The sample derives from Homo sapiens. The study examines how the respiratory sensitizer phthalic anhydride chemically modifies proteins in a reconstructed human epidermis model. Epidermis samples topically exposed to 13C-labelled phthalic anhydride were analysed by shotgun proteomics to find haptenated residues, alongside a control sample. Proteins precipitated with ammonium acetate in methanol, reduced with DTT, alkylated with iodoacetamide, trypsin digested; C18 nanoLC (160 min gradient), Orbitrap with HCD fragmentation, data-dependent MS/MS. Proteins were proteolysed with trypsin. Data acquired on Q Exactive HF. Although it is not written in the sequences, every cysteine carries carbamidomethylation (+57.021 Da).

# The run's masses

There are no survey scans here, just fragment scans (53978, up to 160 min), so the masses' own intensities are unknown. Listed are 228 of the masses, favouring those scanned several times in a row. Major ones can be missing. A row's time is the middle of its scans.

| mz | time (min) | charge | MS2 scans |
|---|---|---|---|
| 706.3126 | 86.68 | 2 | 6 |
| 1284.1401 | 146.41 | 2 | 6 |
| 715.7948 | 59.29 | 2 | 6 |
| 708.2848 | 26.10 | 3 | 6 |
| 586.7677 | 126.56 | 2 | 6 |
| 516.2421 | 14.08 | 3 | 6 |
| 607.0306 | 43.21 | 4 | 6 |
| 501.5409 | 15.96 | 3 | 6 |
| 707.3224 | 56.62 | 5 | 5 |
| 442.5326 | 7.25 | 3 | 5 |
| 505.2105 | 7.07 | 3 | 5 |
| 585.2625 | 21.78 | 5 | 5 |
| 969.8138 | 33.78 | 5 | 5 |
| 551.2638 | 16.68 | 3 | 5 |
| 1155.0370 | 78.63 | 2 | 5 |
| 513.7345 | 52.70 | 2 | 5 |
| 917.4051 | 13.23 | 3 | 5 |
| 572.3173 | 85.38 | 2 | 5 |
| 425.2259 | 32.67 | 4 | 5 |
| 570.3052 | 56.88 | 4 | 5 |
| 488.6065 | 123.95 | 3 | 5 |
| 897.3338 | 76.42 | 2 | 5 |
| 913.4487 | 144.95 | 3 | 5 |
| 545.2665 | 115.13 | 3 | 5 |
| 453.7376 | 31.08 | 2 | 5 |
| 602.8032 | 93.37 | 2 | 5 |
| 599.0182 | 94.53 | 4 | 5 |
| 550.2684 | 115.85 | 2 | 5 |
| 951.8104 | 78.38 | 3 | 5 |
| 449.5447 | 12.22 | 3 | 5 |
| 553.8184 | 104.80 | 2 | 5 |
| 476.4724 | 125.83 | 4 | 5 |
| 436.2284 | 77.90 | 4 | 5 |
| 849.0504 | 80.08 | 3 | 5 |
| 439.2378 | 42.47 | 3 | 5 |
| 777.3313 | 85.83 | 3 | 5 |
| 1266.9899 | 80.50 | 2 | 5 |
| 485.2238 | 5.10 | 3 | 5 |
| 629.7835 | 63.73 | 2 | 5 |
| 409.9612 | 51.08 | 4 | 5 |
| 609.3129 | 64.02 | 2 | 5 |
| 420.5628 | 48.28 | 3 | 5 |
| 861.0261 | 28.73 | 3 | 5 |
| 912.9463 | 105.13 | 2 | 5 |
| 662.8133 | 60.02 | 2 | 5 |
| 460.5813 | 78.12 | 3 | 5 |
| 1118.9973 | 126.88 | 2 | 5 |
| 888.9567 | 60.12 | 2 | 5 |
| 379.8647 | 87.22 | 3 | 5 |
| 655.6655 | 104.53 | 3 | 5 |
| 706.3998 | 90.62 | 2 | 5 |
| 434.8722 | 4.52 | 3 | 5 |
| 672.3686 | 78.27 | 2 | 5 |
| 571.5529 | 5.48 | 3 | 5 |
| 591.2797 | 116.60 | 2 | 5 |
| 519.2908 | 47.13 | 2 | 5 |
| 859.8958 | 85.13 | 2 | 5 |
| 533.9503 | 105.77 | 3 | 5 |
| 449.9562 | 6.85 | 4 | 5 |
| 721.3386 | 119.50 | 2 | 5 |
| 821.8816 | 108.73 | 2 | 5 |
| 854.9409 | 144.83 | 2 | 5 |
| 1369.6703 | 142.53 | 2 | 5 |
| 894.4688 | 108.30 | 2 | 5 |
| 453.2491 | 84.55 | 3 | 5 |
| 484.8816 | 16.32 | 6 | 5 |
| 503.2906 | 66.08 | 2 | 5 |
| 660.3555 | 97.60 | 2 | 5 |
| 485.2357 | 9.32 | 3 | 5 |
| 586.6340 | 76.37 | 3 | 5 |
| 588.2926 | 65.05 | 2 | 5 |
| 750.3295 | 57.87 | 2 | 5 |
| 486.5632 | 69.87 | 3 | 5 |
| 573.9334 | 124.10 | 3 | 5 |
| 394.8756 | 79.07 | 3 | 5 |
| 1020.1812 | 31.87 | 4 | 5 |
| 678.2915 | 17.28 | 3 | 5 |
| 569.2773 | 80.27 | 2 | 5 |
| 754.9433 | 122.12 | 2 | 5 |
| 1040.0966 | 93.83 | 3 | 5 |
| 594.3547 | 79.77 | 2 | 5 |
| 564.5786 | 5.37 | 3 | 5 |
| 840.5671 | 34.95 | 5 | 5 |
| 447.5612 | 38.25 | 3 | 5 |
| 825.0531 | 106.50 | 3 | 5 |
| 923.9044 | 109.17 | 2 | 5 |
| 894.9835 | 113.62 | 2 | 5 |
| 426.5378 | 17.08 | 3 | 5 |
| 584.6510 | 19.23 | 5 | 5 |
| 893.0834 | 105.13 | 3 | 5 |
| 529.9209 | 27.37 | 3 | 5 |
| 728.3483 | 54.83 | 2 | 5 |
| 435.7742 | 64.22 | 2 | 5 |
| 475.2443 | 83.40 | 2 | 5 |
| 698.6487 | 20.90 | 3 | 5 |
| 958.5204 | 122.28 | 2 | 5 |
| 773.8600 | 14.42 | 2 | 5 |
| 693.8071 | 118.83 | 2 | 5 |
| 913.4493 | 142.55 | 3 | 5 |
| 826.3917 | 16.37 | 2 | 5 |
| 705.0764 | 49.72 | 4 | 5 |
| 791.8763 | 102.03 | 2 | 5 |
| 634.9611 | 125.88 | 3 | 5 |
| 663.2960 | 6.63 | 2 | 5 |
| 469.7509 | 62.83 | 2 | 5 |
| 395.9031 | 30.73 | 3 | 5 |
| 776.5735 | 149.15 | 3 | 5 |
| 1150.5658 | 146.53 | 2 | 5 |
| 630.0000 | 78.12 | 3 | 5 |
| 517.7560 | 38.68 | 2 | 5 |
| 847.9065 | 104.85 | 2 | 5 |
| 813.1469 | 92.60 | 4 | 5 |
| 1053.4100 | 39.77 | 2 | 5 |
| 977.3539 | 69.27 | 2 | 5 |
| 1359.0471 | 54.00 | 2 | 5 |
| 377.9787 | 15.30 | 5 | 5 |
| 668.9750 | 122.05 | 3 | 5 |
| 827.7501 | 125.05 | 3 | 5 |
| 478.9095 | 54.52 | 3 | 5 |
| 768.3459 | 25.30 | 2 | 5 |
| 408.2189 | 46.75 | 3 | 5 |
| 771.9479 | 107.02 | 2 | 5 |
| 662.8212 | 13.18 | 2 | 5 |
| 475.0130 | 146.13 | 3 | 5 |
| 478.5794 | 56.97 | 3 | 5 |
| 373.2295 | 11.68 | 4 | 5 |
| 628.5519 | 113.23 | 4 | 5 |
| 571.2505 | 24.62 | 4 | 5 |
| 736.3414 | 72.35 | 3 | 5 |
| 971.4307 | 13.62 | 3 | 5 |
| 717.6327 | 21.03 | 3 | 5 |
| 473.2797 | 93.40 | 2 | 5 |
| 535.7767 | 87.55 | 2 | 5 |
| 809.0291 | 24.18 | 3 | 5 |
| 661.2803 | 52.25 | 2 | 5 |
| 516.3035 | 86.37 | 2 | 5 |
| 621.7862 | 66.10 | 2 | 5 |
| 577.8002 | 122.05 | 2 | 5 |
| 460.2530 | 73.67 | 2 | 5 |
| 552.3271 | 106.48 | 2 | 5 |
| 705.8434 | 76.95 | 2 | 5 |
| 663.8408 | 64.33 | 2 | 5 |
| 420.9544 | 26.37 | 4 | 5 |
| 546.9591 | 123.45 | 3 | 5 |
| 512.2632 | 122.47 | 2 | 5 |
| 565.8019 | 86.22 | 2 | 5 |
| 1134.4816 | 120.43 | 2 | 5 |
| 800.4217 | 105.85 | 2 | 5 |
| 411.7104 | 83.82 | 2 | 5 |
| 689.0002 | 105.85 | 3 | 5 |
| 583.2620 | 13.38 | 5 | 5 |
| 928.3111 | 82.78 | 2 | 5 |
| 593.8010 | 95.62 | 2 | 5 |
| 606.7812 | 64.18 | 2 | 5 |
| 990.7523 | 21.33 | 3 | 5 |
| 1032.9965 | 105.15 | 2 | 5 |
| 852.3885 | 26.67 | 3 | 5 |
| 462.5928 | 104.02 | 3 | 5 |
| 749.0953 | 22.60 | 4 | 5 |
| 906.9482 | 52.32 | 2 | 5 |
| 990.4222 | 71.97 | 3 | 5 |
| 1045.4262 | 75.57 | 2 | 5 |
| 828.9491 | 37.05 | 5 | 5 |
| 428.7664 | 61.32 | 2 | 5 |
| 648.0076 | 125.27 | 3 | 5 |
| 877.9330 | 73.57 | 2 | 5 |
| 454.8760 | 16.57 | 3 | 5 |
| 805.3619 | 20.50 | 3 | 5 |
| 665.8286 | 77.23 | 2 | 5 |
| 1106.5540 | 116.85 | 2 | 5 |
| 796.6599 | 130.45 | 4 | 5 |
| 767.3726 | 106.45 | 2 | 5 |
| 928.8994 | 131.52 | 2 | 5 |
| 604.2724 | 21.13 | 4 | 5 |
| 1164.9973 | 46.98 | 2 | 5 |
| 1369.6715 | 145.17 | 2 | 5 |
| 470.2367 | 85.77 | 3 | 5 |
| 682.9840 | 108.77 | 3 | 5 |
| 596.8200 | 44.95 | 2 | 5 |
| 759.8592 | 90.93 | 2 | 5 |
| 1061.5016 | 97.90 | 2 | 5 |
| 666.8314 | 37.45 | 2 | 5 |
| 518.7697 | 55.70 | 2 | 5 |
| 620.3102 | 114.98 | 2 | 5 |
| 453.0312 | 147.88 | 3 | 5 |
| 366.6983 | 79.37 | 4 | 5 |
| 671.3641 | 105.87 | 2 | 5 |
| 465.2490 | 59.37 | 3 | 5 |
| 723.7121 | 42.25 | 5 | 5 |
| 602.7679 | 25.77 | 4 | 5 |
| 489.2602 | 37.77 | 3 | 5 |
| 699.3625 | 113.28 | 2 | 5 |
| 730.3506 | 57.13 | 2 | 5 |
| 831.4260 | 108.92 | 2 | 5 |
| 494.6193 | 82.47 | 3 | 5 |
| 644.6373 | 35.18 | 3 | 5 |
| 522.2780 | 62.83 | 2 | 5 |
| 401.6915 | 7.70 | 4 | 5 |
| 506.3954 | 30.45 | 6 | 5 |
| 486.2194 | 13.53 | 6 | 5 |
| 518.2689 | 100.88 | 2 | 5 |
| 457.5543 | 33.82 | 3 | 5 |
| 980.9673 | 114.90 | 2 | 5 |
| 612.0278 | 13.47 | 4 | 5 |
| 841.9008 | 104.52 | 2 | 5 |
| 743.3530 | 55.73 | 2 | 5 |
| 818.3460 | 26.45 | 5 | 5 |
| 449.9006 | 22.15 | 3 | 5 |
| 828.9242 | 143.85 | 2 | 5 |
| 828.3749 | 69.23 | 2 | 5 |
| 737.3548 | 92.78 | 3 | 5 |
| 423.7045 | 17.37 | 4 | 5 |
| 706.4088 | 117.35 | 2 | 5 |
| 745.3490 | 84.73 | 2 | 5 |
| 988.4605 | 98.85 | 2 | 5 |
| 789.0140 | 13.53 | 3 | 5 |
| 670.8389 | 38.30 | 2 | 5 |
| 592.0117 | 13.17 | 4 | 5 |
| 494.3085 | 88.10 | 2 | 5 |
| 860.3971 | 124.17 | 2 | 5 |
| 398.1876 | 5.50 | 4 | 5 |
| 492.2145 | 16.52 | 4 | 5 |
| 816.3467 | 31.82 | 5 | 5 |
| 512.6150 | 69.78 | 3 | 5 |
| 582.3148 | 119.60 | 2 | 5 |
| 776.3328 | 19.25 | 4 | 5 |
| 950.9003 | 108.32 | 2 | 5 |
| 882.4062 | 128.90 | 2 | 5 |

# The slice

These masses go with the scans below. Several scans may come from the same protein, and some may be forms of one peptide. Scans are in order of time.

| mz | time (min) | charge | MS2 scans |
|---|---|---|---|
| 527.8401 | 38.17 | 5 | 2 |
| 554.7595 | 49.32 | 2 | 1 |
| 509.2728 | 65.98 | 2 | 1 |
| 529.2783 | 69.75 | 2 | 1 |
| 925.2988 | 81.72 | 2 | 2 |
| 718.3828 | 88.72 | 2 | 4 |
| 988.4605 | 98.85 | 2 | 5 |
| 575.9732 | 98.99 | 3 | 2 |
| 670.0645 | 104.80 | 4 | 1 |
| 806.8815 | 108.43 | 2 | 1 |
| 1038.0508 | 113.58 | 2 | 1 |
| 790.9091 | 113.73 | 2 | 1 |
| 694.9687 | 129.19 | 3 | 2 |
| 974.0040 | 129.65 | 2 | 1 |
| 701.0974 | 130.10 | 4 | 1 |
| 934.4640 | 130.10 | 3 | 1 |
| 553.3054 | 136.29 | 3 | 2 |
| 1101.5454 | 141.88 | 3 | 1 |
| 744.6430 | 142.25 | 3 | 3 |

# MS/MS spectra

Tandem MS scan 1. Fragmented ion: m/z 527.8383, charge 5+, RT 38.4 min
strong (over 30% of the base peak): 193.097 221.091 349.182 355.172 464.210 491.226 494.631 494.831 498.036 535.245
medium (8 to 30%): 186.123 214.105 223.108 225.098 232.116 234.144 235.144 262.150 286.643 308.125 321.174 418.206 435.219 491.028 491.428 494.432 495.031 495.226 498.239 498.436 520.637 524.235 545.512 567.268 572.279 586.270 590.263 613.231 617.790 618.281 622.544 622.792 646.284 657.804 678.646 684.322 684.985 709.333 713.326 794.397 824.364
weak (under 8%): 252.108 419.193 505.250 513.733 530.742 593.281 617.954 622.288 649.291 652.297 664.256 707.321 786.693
Call: no reliable match

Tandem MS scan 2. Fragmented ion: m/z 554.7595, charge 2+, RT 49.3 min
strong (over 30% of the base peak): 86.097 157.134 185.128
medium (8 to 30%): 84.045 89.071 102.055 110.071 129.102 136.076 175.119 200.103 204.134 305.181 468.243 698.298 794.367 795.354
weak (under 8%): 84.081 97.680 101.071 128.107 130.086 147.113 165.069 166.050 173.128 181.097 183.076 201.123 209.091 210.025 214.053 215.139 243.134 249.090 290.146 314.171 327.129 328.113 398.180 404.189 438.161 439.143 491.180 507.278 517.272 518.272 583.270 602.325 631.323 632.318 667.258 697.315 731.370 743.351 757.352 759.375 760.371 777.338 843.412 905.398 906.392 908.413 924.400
Call: AIEPN[Deamidated]DYTGK
Probability: 98%
What each peak is: 84.05 [imm. E-H2O], 84.08 [imm. K-NH3], 86.10 [imm. L/I], 102.06 [imm. E], 129.10 [y1-H2O+], 130.09 [y1-NH3+], 136.08 [imm. Y], 147.11 [y1+], 157.13 [a2+], 185.13 [b2+], 204.13 [y2+], 215.14 [internal-IE-CO], 243.13 [internal-IE], 305.18 [y3+], 314.17 [b3+], 328.11 [internal-PN[Deamidated]D], 398.18 [y7++], 468.24 [y4+], 491.18 [internal-PN[Deamidated]DY], 583.27 [y5+], 698.30 [y6+], 777.34 [y7-H2O+], 795.35 [y7+], 906.39 [y8-H2O+], 924.40 [y8+]

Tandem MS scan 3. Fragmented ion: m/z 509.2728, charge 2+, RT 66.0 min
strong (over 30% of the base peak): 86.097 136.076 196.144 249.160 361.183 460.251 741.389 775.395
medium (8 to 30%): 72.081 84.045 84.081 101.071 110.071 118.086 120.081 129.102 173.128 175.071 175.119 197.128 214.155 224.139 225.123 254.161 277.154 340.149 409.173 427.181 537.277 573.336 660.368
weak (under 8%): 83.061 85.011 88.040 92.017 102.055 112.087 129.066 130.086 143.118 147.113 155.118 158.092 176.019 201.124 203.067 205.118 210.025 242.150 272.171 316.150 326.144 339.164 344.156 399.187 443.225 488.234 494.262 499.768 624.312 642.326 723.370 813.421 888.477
Call: QLDSIVGER selected as M+1
Probability: 90%
Alternatives: YLPRPADSV, probability 5%
What each peak is for the leading candidate: 72.08 [imm. V], 84.05 [imm. E-H2O], 86.10 [imm. L/I], 88.04 [imm. D], 101.07 [a1+], 102.06 [imm. E], 112.09 [imm. R-NH3], 158.09 [y1-NH3+], 173.13 [internal-SI-CO], 175.07 [internal-DS-CO], 175.12 [y1+], 201.12 [internal-SI], 203.07 [internal-DS], 214.16 [a2+], 224.14 [b2-H2O+], 225.12 [b2-NH3+], 242.15 [b2+], 316.15 [internal-LDS], 339.16 [b3-H2O+], 340.15 [b3-NH3+], 344.16 [y3-NH3+], 361.18 [y3+], 427.18 [b4-NH3+], 443.23 [y4-NH3+], 460.25 [y4+], 499.77 [precursor-H2O++], 573.34 [y5+], 660.37 [y6+], 775.40 [y7+], 888.48 [y8+]

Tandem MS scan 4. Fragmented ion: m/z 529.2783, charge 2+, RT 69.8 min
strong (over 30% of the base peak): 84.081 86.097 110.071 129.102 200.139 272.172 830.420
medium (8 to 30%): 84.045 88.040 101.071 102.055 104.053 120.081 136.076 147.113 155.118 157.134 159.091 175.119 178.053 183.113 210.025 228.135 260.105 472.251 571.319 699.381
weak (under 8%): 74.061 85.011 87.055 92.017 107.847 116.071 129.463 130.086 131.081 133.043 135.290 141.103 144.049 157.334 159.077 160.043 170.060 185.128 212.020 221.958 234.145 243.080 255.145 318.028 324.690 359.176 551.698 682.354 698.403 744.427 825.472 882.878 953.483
Call: NIMQVAEPR
Probability: 99%
What each peak is: 84.05 [imm. E-H2O], 86.10 [imm. L/I], 87.06 [a1+], 101.07 [imm. Q], 102.06 [imm. E], 104.05 [imm. M], 175.12 [y1+], 200.14 [a2+], 228.14 [b2+], 255.15 [y2-NH3+], 260.11 [internal-MQ], 272.17 [y2+], 359.18 [b3+], 472.25 [y4+], 571.32 [y5+], 682.35 [y6-NH3+], 699.38 [y6+], 830.42 [y7+]

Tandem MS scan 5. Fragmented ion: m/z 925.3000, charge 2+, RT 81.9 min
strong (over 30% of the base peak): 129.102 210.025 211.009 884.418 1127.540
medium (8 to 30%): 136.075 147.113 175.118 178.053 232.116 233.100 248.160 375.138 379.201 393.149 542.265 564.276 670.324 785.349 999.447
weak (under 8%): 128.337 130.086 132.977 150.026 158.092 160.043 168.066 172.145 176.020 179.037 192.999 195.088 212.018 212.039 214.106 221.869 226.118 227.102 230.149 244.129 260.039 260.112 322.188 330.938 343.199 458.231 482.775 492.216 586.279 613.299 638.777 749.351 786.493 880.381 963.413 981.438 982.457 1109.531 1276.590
Call: no peptide assigned

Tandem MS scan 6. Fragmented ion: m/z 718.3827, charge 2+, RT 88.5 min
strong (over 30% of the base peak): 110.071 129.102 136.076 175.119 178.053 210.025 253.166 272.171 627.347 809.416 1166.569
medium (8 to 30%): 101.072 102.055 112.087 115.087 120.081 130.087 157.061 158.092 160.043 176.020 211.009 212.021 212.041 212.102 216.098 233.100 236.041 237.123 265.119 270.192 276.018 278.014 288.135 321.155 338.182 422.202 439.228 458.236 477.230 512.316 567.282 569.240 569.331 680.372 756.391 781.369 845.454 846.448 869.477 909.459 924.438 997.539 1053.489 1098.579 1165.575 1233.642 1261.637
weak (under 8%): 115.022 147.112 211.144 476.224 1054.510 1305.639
Call: QLKAWEWRYR
Probability: 85%
What each peak is: 101.07 [a1+], 102.06 [imm. E], 112.09 [imm. R-NH3], 136.08 [imm. Y], 158.09 [y1-NH3+], 175.12 [y1+], 321.16 [y2-NH3+], 338.18 [y2+], 680.37 [y4+], 756.39 [b6+], 809.42 [y5+], 1098.58 [b8+], 1261.64 [b9+]

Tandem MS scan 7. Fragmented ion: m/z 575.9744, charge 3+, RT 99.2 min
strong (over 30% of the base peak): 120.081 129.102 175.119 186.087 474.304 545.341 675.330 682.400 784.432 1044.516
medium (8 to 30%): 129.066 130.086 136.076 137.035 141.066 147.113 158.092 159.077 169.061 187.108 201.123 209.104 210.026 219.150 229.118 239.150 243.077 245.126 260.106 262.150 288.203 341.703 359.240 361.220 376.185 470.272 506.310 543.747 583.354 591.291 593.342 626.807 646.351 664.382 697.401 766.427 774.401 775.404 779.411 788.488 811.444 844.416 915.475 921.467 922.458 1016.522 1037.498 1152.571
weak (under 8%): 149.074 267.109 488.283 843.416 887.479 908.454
Call: VRDVINSMEHAIVSR
Probability: 99%
What each peak is: 120.08 [b2-NH3++], 158.09 [y1-NH3+], 175.12 [y1+], 187.11 [internal-VS], 209.10 [internal-HA], 239.15 [b2-NH3+], 245.13 [y2-NH3+], 262.15 [y2+], 267.11 [internal-EH], 341.70 [y6++], 361.22 [y3+], 470.27 [b4+], 474.30 [y4+], 545.34 [y5+], 583.35 [b5+], 591.29 [b10++], 626.81 [b11++], 682.40 [y6+], 697.40 [b6+], 766.43 [b7-H2O+], 784.43 [b7+], 811.44 [y7+], 887.48 [a8+], 915.48 [b8+], 1016.52 [a9+], 1044.52 [b9+]

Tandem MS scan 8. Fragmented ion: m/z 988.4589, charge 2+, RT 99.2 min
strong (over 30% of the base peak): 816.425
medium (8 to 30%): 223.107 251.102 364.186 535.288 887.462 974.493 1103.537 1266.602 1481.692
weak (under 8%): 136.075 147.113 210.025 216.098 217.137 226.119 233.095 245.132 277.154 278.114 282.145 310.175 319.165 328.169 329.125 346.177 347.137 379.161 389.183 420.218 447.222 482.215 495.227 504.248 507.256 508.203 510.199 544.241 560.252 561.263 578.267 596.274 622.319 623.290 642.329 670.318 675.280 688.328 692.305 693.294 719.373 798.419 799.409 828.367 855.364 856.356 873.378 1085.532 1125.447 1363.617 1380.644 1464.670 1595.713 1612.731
Call: SYLMTNYESAPPSPQYK
Probability: 99%
What each peak is: 136.08 [imm. Y], 147.11 [y1+], 216.10 [internal-TN], 217.14 [internal-LM-CO], 223.11 [a2+], 226.12 [internal-PQ], 233.10 [b2-H2O+], 245.13 [internal-LM], 251.10 [b2+], 277.15 [internal-YL], 278.11 [internal-NY], 282.15 [internal-PPS], 310.18 [y2+], 329.13 [internal-MTN-H2O], 346.18 [b3-H2O+], 347.14 [internal-MTN], 364.19 [b3+], 379.16 [internal-TNY], 389.18 [internal-PQY], 495.23 [b4+], 507.26 [internal-PPSPQ], 508.20 [internal-TNYE], 510.20 [internal-MTNY], 535.29 [y4+], 578.27 [b5-H2O+], 596.27 [b5+], 622.32 [y5+], 670.32 [internal-PPSPQY], 692.31 [b6-H2O+], 693.29 [b6-NH3+], 719.37 [y6+], 798.42 [y7-H2O+], 816.43 [y7+], 855.36 [b7-H2O+], 856.36 [b7-NH3+], 873.38 [b7+], 887.46 [y8+], 974.49 [y9+], 1085.53 [y10-H2O+], 1103.54 [y10+], 1266.60 [y11+], 1363.62 [y12-NH3+], 1380.64 [y12+], 1464.67 [y13-NH3+], 1481.69 [y13+], 1595.71 [y14-NH3+], 1612.73 [y14+]

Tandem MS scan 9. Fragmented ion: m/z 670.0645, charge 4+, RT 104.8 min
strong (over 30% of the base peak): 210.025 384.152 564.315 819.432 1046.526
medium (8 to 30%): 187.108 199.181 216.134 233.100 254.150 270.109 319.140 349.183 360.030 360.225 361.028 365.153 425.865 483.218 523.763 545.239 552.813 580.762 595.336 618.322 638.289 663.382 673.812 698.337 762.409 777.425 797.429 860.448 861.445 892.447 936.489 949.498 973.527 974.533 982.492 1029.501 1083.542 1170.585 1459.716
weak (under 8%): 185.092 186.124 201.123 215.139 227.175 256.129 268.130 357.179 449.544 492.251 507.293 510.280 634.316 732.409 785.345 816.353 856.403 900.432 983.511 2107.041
Call: LMYEHNLQRTACNMTYGSFGGVK
Probability: 35%
What each peak is: 254.15 [y5++], 360.23 [y4+], 507.29 [y5+], 523.76 [y10++], 580.76 [y11++], 634.32 [y7-NH3+], 816.35 [y15-NH3++], 1029.50 [b8+]

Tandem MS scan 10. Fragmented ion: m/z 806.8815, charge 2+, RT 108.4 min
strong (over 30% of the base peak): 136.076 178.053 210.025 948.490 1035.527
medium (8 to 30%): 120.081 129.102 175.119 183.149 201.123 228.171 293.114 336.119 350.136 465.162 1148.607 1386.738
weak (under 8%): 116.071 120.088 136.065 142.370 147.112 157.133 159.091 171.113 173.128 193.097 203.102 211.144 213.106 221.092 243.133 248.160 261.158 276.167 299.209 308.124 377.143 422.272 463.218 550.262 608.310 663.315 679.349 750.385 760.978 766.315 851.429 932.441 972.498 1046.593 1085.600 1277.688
Call: none found

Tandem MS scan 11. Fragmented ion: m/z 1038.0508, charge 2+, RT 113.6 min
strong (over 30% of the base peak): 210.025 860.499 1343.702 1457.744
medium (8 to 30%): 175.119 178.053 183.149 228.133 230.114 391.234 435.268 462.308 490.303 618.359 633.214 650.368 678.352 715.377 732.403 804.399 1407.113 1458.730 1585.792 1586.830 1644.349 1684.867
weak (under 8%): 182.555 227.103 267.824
Call: KYVVQNPEQEPLSQFLR
Probability: 99%
What each peak is: 175.12 [y1+], 227.10 [internal-PE], 228.13 [internal-VQ], 391.23 [b3+], 435.27 [y3+], 462.31 [a4+], 490.30 [b4+], 618.36 [b5+], 650.37 [y5+], 715.38 [b6-NH3+], 732.40 [b6+], 860.50 [y7+], 1343.70 [y11+], 1457.74 [y12+], 1585.79 [y13+], 1684.87 [y14+]

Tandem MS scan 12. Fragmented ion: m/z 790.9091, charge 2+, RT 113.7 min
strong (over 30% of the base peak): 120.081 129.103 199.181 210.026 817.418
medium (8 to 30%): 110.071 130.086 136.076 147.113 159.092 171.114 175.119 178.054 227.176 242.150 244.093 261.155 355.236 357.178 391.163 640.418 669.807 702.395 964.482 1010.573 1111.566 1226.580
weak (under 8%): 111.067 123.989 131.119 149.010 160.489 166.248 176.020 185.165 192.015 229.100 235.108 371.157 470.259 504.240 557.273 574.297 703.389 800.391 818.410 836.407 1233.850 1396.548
Call: LLQDFFN[Deamidated]GRDLNK
Probability: 95%
What each peak is: 120.08 [imm. F], 129.10 [y1-H2O+], 130.09 [y1-NH3+], 147.11 [y1+], 199.18 [a2+], 227.18 [b2+], 242.15 [internal-LQ], 244.09 [internal-QD], 261.16 [y2+], 355.24 [b3+], 357.18 [internal-LQD], 391.16 [internal-QDF], 470.26 [b4+], 702.40 [y6+], 800.39 [y7-NH3+], 817.42 [y7+], 964.48 [y8+], 1111.57 [y9+], 1226.58 [y10+]

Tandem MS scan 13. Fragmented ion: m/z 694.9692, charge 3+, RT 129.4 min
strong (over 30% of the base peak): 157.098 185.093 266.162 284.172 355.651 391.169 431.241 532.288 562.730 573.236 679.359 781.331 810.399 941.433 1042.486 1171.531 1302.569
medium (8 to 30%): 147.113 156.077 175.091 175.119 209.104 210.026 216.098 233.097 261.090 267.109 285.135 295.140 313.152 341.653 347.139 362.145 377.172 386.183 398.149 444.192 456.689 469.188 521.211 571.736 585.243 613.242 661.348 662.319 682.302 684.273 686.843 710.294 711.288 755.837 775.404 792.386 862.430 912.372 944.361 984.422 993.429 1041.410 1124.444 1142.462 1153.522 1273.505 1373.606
Call: PSQMEHAMETMMFTFHK
Probability: 99%
What each peak is: 147.11 [y1+], 157.10 [a2+], 185.09 [b2+], 209.10 [internal-HA], 216.10 [internal-SQ], 233.10 [internal-TM], 261.09 [internal-ME], 266.16 [y2-H2O+], 267.11 [internal-EH], 284.17 [y2+], 285.14 [internal-FH], 295.14 [b3-H2O+], 313.15 [b3+], 347.14 [b6-NH3++], 355.65 [b6++], 386.18 [internal-TFH], 391.17 [b7++], 398.15 [internal-MEH], 431.24 [y3+], 444.19 [b4+], 456.69 [b8++], 469.19 [internal-MEHA], 521.21 [b9++], 532.29 [y4+], 562.73 [b10-H2O++], 571.74 [b10++], 573.24 [b5+], 661.35 [y5-H2O+], 679.36 [y5+], 682.30 [a6+], 710.29 [b6+], 755.84 [y12++], 781.33 [b7+], 792.39 [y6-H2O+], 810.40 [y6+], 912.37 [b8+], 941.43 [y7+], 984.42 [y16-H2O++], 993.43 [y16++], 1041.41 [b9+], 1042.49 [y8+], 1124.44 [b10-H2O+], 1142.46 [b10+], 1153.52 [y9-H2O+], 1171.53 [y9+], 1273.51 [b11+], 1302.57 [y10+], 1373.61 [y11+]

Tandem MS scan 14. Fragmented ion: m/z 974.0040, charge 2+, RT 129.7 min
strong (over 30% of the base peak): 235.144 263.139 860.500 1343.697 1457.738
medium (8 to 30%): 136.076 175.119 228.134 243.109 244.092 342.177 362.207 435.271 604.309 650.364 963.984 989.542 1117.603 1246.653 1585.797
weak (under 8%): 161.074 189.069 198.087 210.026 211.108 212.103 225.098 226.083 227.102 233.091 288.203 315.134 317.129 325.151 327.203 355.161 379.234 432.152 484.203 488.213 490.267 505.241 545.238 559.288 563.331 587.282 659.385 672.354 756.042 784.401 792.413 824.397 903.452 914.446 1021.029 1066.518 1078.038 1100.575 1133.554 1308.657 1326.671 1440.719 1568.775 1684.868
Relative to scan 11, this peptide measures about 128.09 Da lighter. Shared peaks include scan 11's y1+, y3+, y5+, y7+, y11+, y12+, y13+ and y14+. Shifted by that mass: scan 11's b3+ to 263.14 (b2+ here), b4+ to 362.21 (b3+ here), b5+ to 490.27 (b4+ here), b6+ to 604.31 (b5+ here).
Call: YVVQNPEQEPLSQFLR
Probability: 99%
What each peak is: 136.08 [imm. Y], 175.12 [y1+], 212.10 [internal-NP], 227.10 [internal-PE], 228.13 [internal-VQ], 235.14 [a2+], 243.11 [internal-QN], 263.14 [b2+], 288.20 [y2+], 327.20 [internal-VVQ], 342.18 [internal-VQN], 355.16 [internal-PEQ], 362.21 [b3+], 435.27 [y3+], 484.20 [internal-PEQE], 490.27 [b4+], 563.33 [y4+], 587.28 [b5-NH3+], 604.31 [b5+], 650.36 [y5+], 672.35 [y11++], 784.40 [y13-H2O++], 860.50 [y7+], 989.54 [y8+], 1100.58 [y9-NH3+], 1117.60 [y9+], 1246.65 [y10+], 1326.67 [y11-NH3+], 1343.70 [y11+], 1440.72 [y12-NH3+], 1457.74 [y12+], 1568.78 [y13-NH3+], 1585.80 [y13+], 1684.87 [y14+]

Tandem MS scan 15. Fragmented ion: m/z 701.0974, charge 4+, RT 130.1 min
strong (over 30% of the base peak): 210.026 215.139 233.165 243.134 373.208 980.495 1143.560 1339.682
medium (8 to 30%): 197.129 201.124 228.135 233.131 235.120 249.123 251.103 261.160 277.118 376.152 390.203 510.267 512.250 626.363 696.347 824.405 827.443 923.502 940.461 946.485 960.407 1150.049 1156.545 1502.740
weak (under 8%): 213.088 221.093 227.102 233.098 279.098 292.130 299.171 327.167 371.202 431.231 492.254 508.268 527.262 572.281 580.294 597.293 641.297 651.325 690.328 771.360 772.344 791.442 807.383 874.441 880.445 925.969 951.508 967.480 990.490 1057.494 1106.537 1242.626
Call: IEFISTMEGYKYPVYGVQWHPEK
Probability: 99%
What each peak is: 197.13 [internal-PV], 201.12 [internal-IS], 215.14 [a2+], 221.09 [internal-GY], 227.10 [internal-PE], 228.14 [internal-VQ], 233.10 [internal-TM], 233.17 [internal-FI-CO], 235.12 [internal-HP], 243.13 [b2+], 249.12 [internal-EF-CO], 261.16 [internal-FI], 277.12 [internal-EF], 373.21 [y3+], 390.20 [b3+], 492.25 [y4-H2O+], 510.27 [y4+], 512.25 [internal-GYKY], 572.28 [y9++], 696.35 [y5+], 807.38 [y6-NH3+], 824.41 [y6+], 925.97 [y15++], 980.50 [y8+], 990.49 [y16++], 1106.54 [y18++], 1143.56 [y9+], 1150.05 [y19++], 1242.63 [y10+], 1339.68 [y11+], 1502.74 [y12+]

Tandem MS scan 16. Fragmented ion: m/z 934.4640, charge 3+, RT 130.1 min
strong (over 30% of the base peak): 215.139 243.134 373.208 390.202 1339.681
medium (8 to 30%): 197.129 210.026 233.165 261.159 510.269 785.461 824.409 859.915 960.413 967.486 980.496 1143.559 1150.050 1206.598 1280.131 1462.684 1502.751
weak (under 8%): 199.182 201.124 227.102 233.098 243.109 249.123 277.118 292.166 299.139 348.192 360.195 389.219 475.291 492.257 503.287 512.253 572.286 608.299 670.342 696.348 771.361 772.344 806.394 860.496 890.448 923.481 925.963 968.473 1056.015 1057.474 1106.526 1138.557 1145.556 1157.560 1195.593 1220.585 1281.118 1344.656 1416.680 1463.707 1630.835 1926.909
Same neutral mass as scan 15, in a different charge state and at about the same time. The peaks in common include scan 15's y8+, y9+, y9++, y11+, y12+, y15++, y18++ and y19++.
Call: IEFISTMEGYKYPVYGVQWHPEK
Probability: 99%
What each peak is: 197.13 [internal-PV], 201.12 [internal-IS], 215.14 [a2+], 227.10 [internal-PE], 233.10 [internal-TM], 233.17 [internal-FI-CO], 243.13 [b2+], 249.12 [internal-EF-CO], 261.16 [internal-FI], 277.12 [internal-EF], 292.17 [internal-YK], 348.19 [internal-FIS], 360.20 [internal-YPV], 373.21 [y3+], 389.22 [internal-KYP], 390.20 [b3+], 475.29 [a4+], 492.26 [y4-H2O+], 503.29 [b4+], 510.27 [y4+], 512.25 [internal-GYKY], 572.29 [y9++], 670.34 [y11++], 696.35 [y5+], 771.36 [b13-H2O++], 806.39 [y6-H2O+], 824.41 [y6+], 923.48 [y7+], 925.96 [y15++], 980.50 [y8+], 1056.02 [y17++], 1106.53 [y18++], 1143.56 [y9+], 1150.05 [y19++], 1206.60 [y20++], 1280.13 [y21++], 1339.68 [y11+], 1344.66 [y22++], 1462.68 [b12+], 1502.75 [y12+], 1630.84 [y13+]

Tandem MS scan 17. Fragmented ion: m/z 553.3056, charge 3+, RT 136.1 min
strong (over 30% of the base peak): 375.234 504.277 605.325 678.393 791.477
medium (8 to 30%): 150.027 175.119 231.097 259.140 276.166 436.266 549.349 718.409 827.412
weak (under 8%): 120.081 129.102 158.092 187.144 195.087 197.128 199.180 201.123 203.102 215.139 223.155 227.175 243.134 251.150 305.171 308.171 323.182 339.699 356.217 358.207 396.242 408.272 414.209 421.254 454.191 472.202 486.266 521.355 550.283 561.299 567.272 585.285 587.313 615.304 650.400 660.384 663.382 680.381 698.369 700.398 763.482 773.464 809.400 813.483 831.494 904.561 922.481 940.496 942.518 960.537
Call: EVTRLTLELEAEVR
Probability: 65%
What each peak is: 158.09 [y1-NH3+], 175.12 [y1+], 201.12 [a2+], 486.27 [b4+], 700.40 [b6+], 813.48 [b7+], 942.52 [b8+]

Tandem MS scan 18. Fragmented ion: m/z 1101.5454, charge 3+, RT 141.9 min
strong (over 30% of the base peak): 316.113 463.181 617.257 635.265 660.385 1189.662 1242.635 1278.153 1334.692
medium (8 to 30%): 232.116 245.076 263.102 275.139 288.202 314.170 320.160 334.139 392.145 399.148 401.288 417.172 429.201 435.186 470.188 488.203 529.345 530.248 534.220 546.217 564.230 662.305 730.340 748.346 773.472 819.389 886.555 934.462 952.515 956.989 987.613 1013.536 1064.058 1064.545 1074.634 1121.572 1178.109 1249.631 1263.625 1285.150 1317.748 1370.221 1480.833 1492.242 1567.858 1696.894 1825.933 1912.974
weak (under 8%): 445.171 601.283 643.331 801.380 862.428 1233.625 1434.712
Call: TAFDEAIAELDTLSEESYKDSTLIMQLLR
Probability: 99%
What each peak is: 245.08 [internal-DE], 263.10 [internal-FD], 288.20 [y2+], 314.17 [internal-EAI], 316.11 [internal-DEA], 320.16 [b3+], 334.14 [internal-AFD], 392.15 [internal-FDE], 401.29 [y3+], 417.17 [b4-H2O+], 429.20 [internal-DEAI], 435.19 [b4+], 463.18 [internal-AFDE], 529.35 [y4+], 546.22 [b5-H2O+], 564.23 [b5+], 617.26 [b6-H2O+], 635.27 [b6+], 660.39 [y5+], 730.34 [b7-H2O+], 748.35 [b7+], 773.47 [y6+], 801.38 [b8-H2O+], 819.39 [b8+], 886.56 [y7+], 956.99 [y16++], 987.61 [y8+], 1013.54 [y17++], 1064.06 [y18++], 1074.63 [y9+], 1121.57 [y19++], 1178.11 [y20++], 1189.66 [y10+], 1233.63 [y21-H2O++], 1242.64 [y21++], 1278.15 [y22++], 1317.75 [y11+], 1334.69 [y23++], 1370.22 [y24++], 1434.71 [y25++], 1480.83 [y12+], 1492.24 [y26++], 1567.86 [y13+], 1696.89 [y14+], 1825.93 [y15+], 1912.97 [y16+]

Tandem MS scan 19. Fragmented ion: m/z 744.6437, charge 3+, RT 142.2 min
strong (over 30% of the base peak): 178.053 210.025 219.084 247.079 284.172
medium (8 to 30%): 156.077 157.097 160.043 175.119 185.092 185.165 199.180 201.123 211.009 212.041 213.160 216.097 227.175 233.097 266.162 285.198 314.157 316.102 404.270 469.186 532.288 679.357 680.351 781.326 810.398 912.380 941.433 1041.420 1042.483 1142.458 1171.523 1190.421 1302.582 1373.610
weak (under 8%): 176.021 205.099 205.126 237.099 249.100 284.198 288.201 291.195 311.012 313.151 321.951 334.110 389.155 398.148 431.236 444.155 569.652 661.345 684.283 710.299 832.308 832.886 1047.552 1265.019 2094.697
Call: M[Oxidation]PSQ[Deamidated]MEHAMETMMFTFHK selected as M+1
Probability: 35%
Alternatives: M[Oxidation]PSQMEHAMETMMFTFHK selected as M+2, probability 30%; MPSQM[Oxidation]EHAMETMMFTFHK selected as M+2, probability 15%; MP[Oxidation]SQMEHAMETMMFTFHK selected as M+2, probability 5%
What each peak is for the leading candidate: 266.16 [y2-H2O+], 284.17 [y2+], 398.15 [internal-MEH], 431.24 [y3+], 469.19 [internal-MEHA], 532.29 [y4+], 661.35 [y5-H2O+], 679.36 [y5+], 810.40 [y6+], 941.43 [y7+], 1042.48 [y8+], 1171.52 [y9+], 1302.58 [y10+], 1373.61 [y11+]

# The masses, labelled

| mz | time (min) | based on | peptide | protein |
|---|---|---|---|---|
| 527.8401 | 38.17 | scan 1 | unknown | - |
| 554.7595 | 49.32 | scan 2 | AIEPN[Deamidated]DYTGK | GGCT |
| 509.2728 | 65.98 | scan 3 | QLDSIVGER selected as M+1 | KRT6A (or a close relative) |
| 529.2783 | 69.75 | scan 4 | NIMQVAEPR | SDR9C7 |
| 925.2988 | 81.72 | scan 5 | unknown | - |
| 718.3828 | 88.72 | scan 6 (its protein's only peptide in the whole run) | QLKAWEWRYR | ANKFN1 (rests on one peptide) |
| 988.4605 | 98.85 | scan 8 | SYLMTNYESAPPSPQYK | GGCT |
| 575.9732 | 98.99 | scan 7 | VRDVINSMEHAIVSR | SDR9C7 |
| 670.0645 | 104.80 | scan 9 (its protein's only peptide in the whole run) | LMYEHNLQRTACNMTYGSFGGVK (only a guess) | BBS9, if the peptide is right (rests on one peptide) |
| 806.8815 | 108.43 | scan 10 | unknown | - |
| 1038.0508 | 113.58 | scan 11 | KYVVQNPEQEPLSQFLR | POF1B |
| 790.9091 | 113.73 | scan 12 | LLQDFFN[Deamidated]GRDLNK | HSPA1A |
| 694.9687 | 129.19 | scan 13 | PSQMEHAMETMMFTFHK | S100A10 |
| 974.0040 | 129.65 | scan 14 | YVVQNPEQEPLSQFLR | POF1B |
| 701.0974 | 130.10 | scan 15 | IEFISTMEGYKYPVYGVQWHPEK | GGH |
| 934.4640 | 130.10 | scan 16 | IEFISTMEGYKYPVYGVQWHPEK | GGH |
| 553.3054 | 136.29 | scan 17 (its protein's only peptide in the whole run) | EVTRLTLELEAEVR (uncertain) | SCUBE3, if the peptide is right (rests on one peptide) |
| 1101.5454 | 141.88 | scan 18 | TAFDEAIAELDTLSEESYKDSTLIMQLLR | YWHAZ |
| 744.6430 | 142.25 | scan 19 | M[Oxidation]PSQ[Deamidated]MEHAMETMMFTFHK selected as M+1 (modification uncertain) | S100A10 |

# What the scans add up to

- Scans 2 and 8: 2 peptides of Gamma-glutamylcyclotransferase (GGCT, O75223). These scans cover residues 124-140 and 162-171 of its 188 residues.
- Scans 4 and 7: 2 peptides of Short-chain dehydrogenase/reductase family 9C member 7 (SDR9C7, Q8NEX9). These scans cover residues 248-271 of its 313 residues.
- Scans 11 and 14: 2 peptides of Protein POF1B (POF1B, Q8WVV4). These scans cover residues 138-154 of its 589 residues.
- Scans 13 and 19: 2 peptides of Protein S100-A10 (S100A10, P60903). These scans cover residues 1-18 of its 97 residues.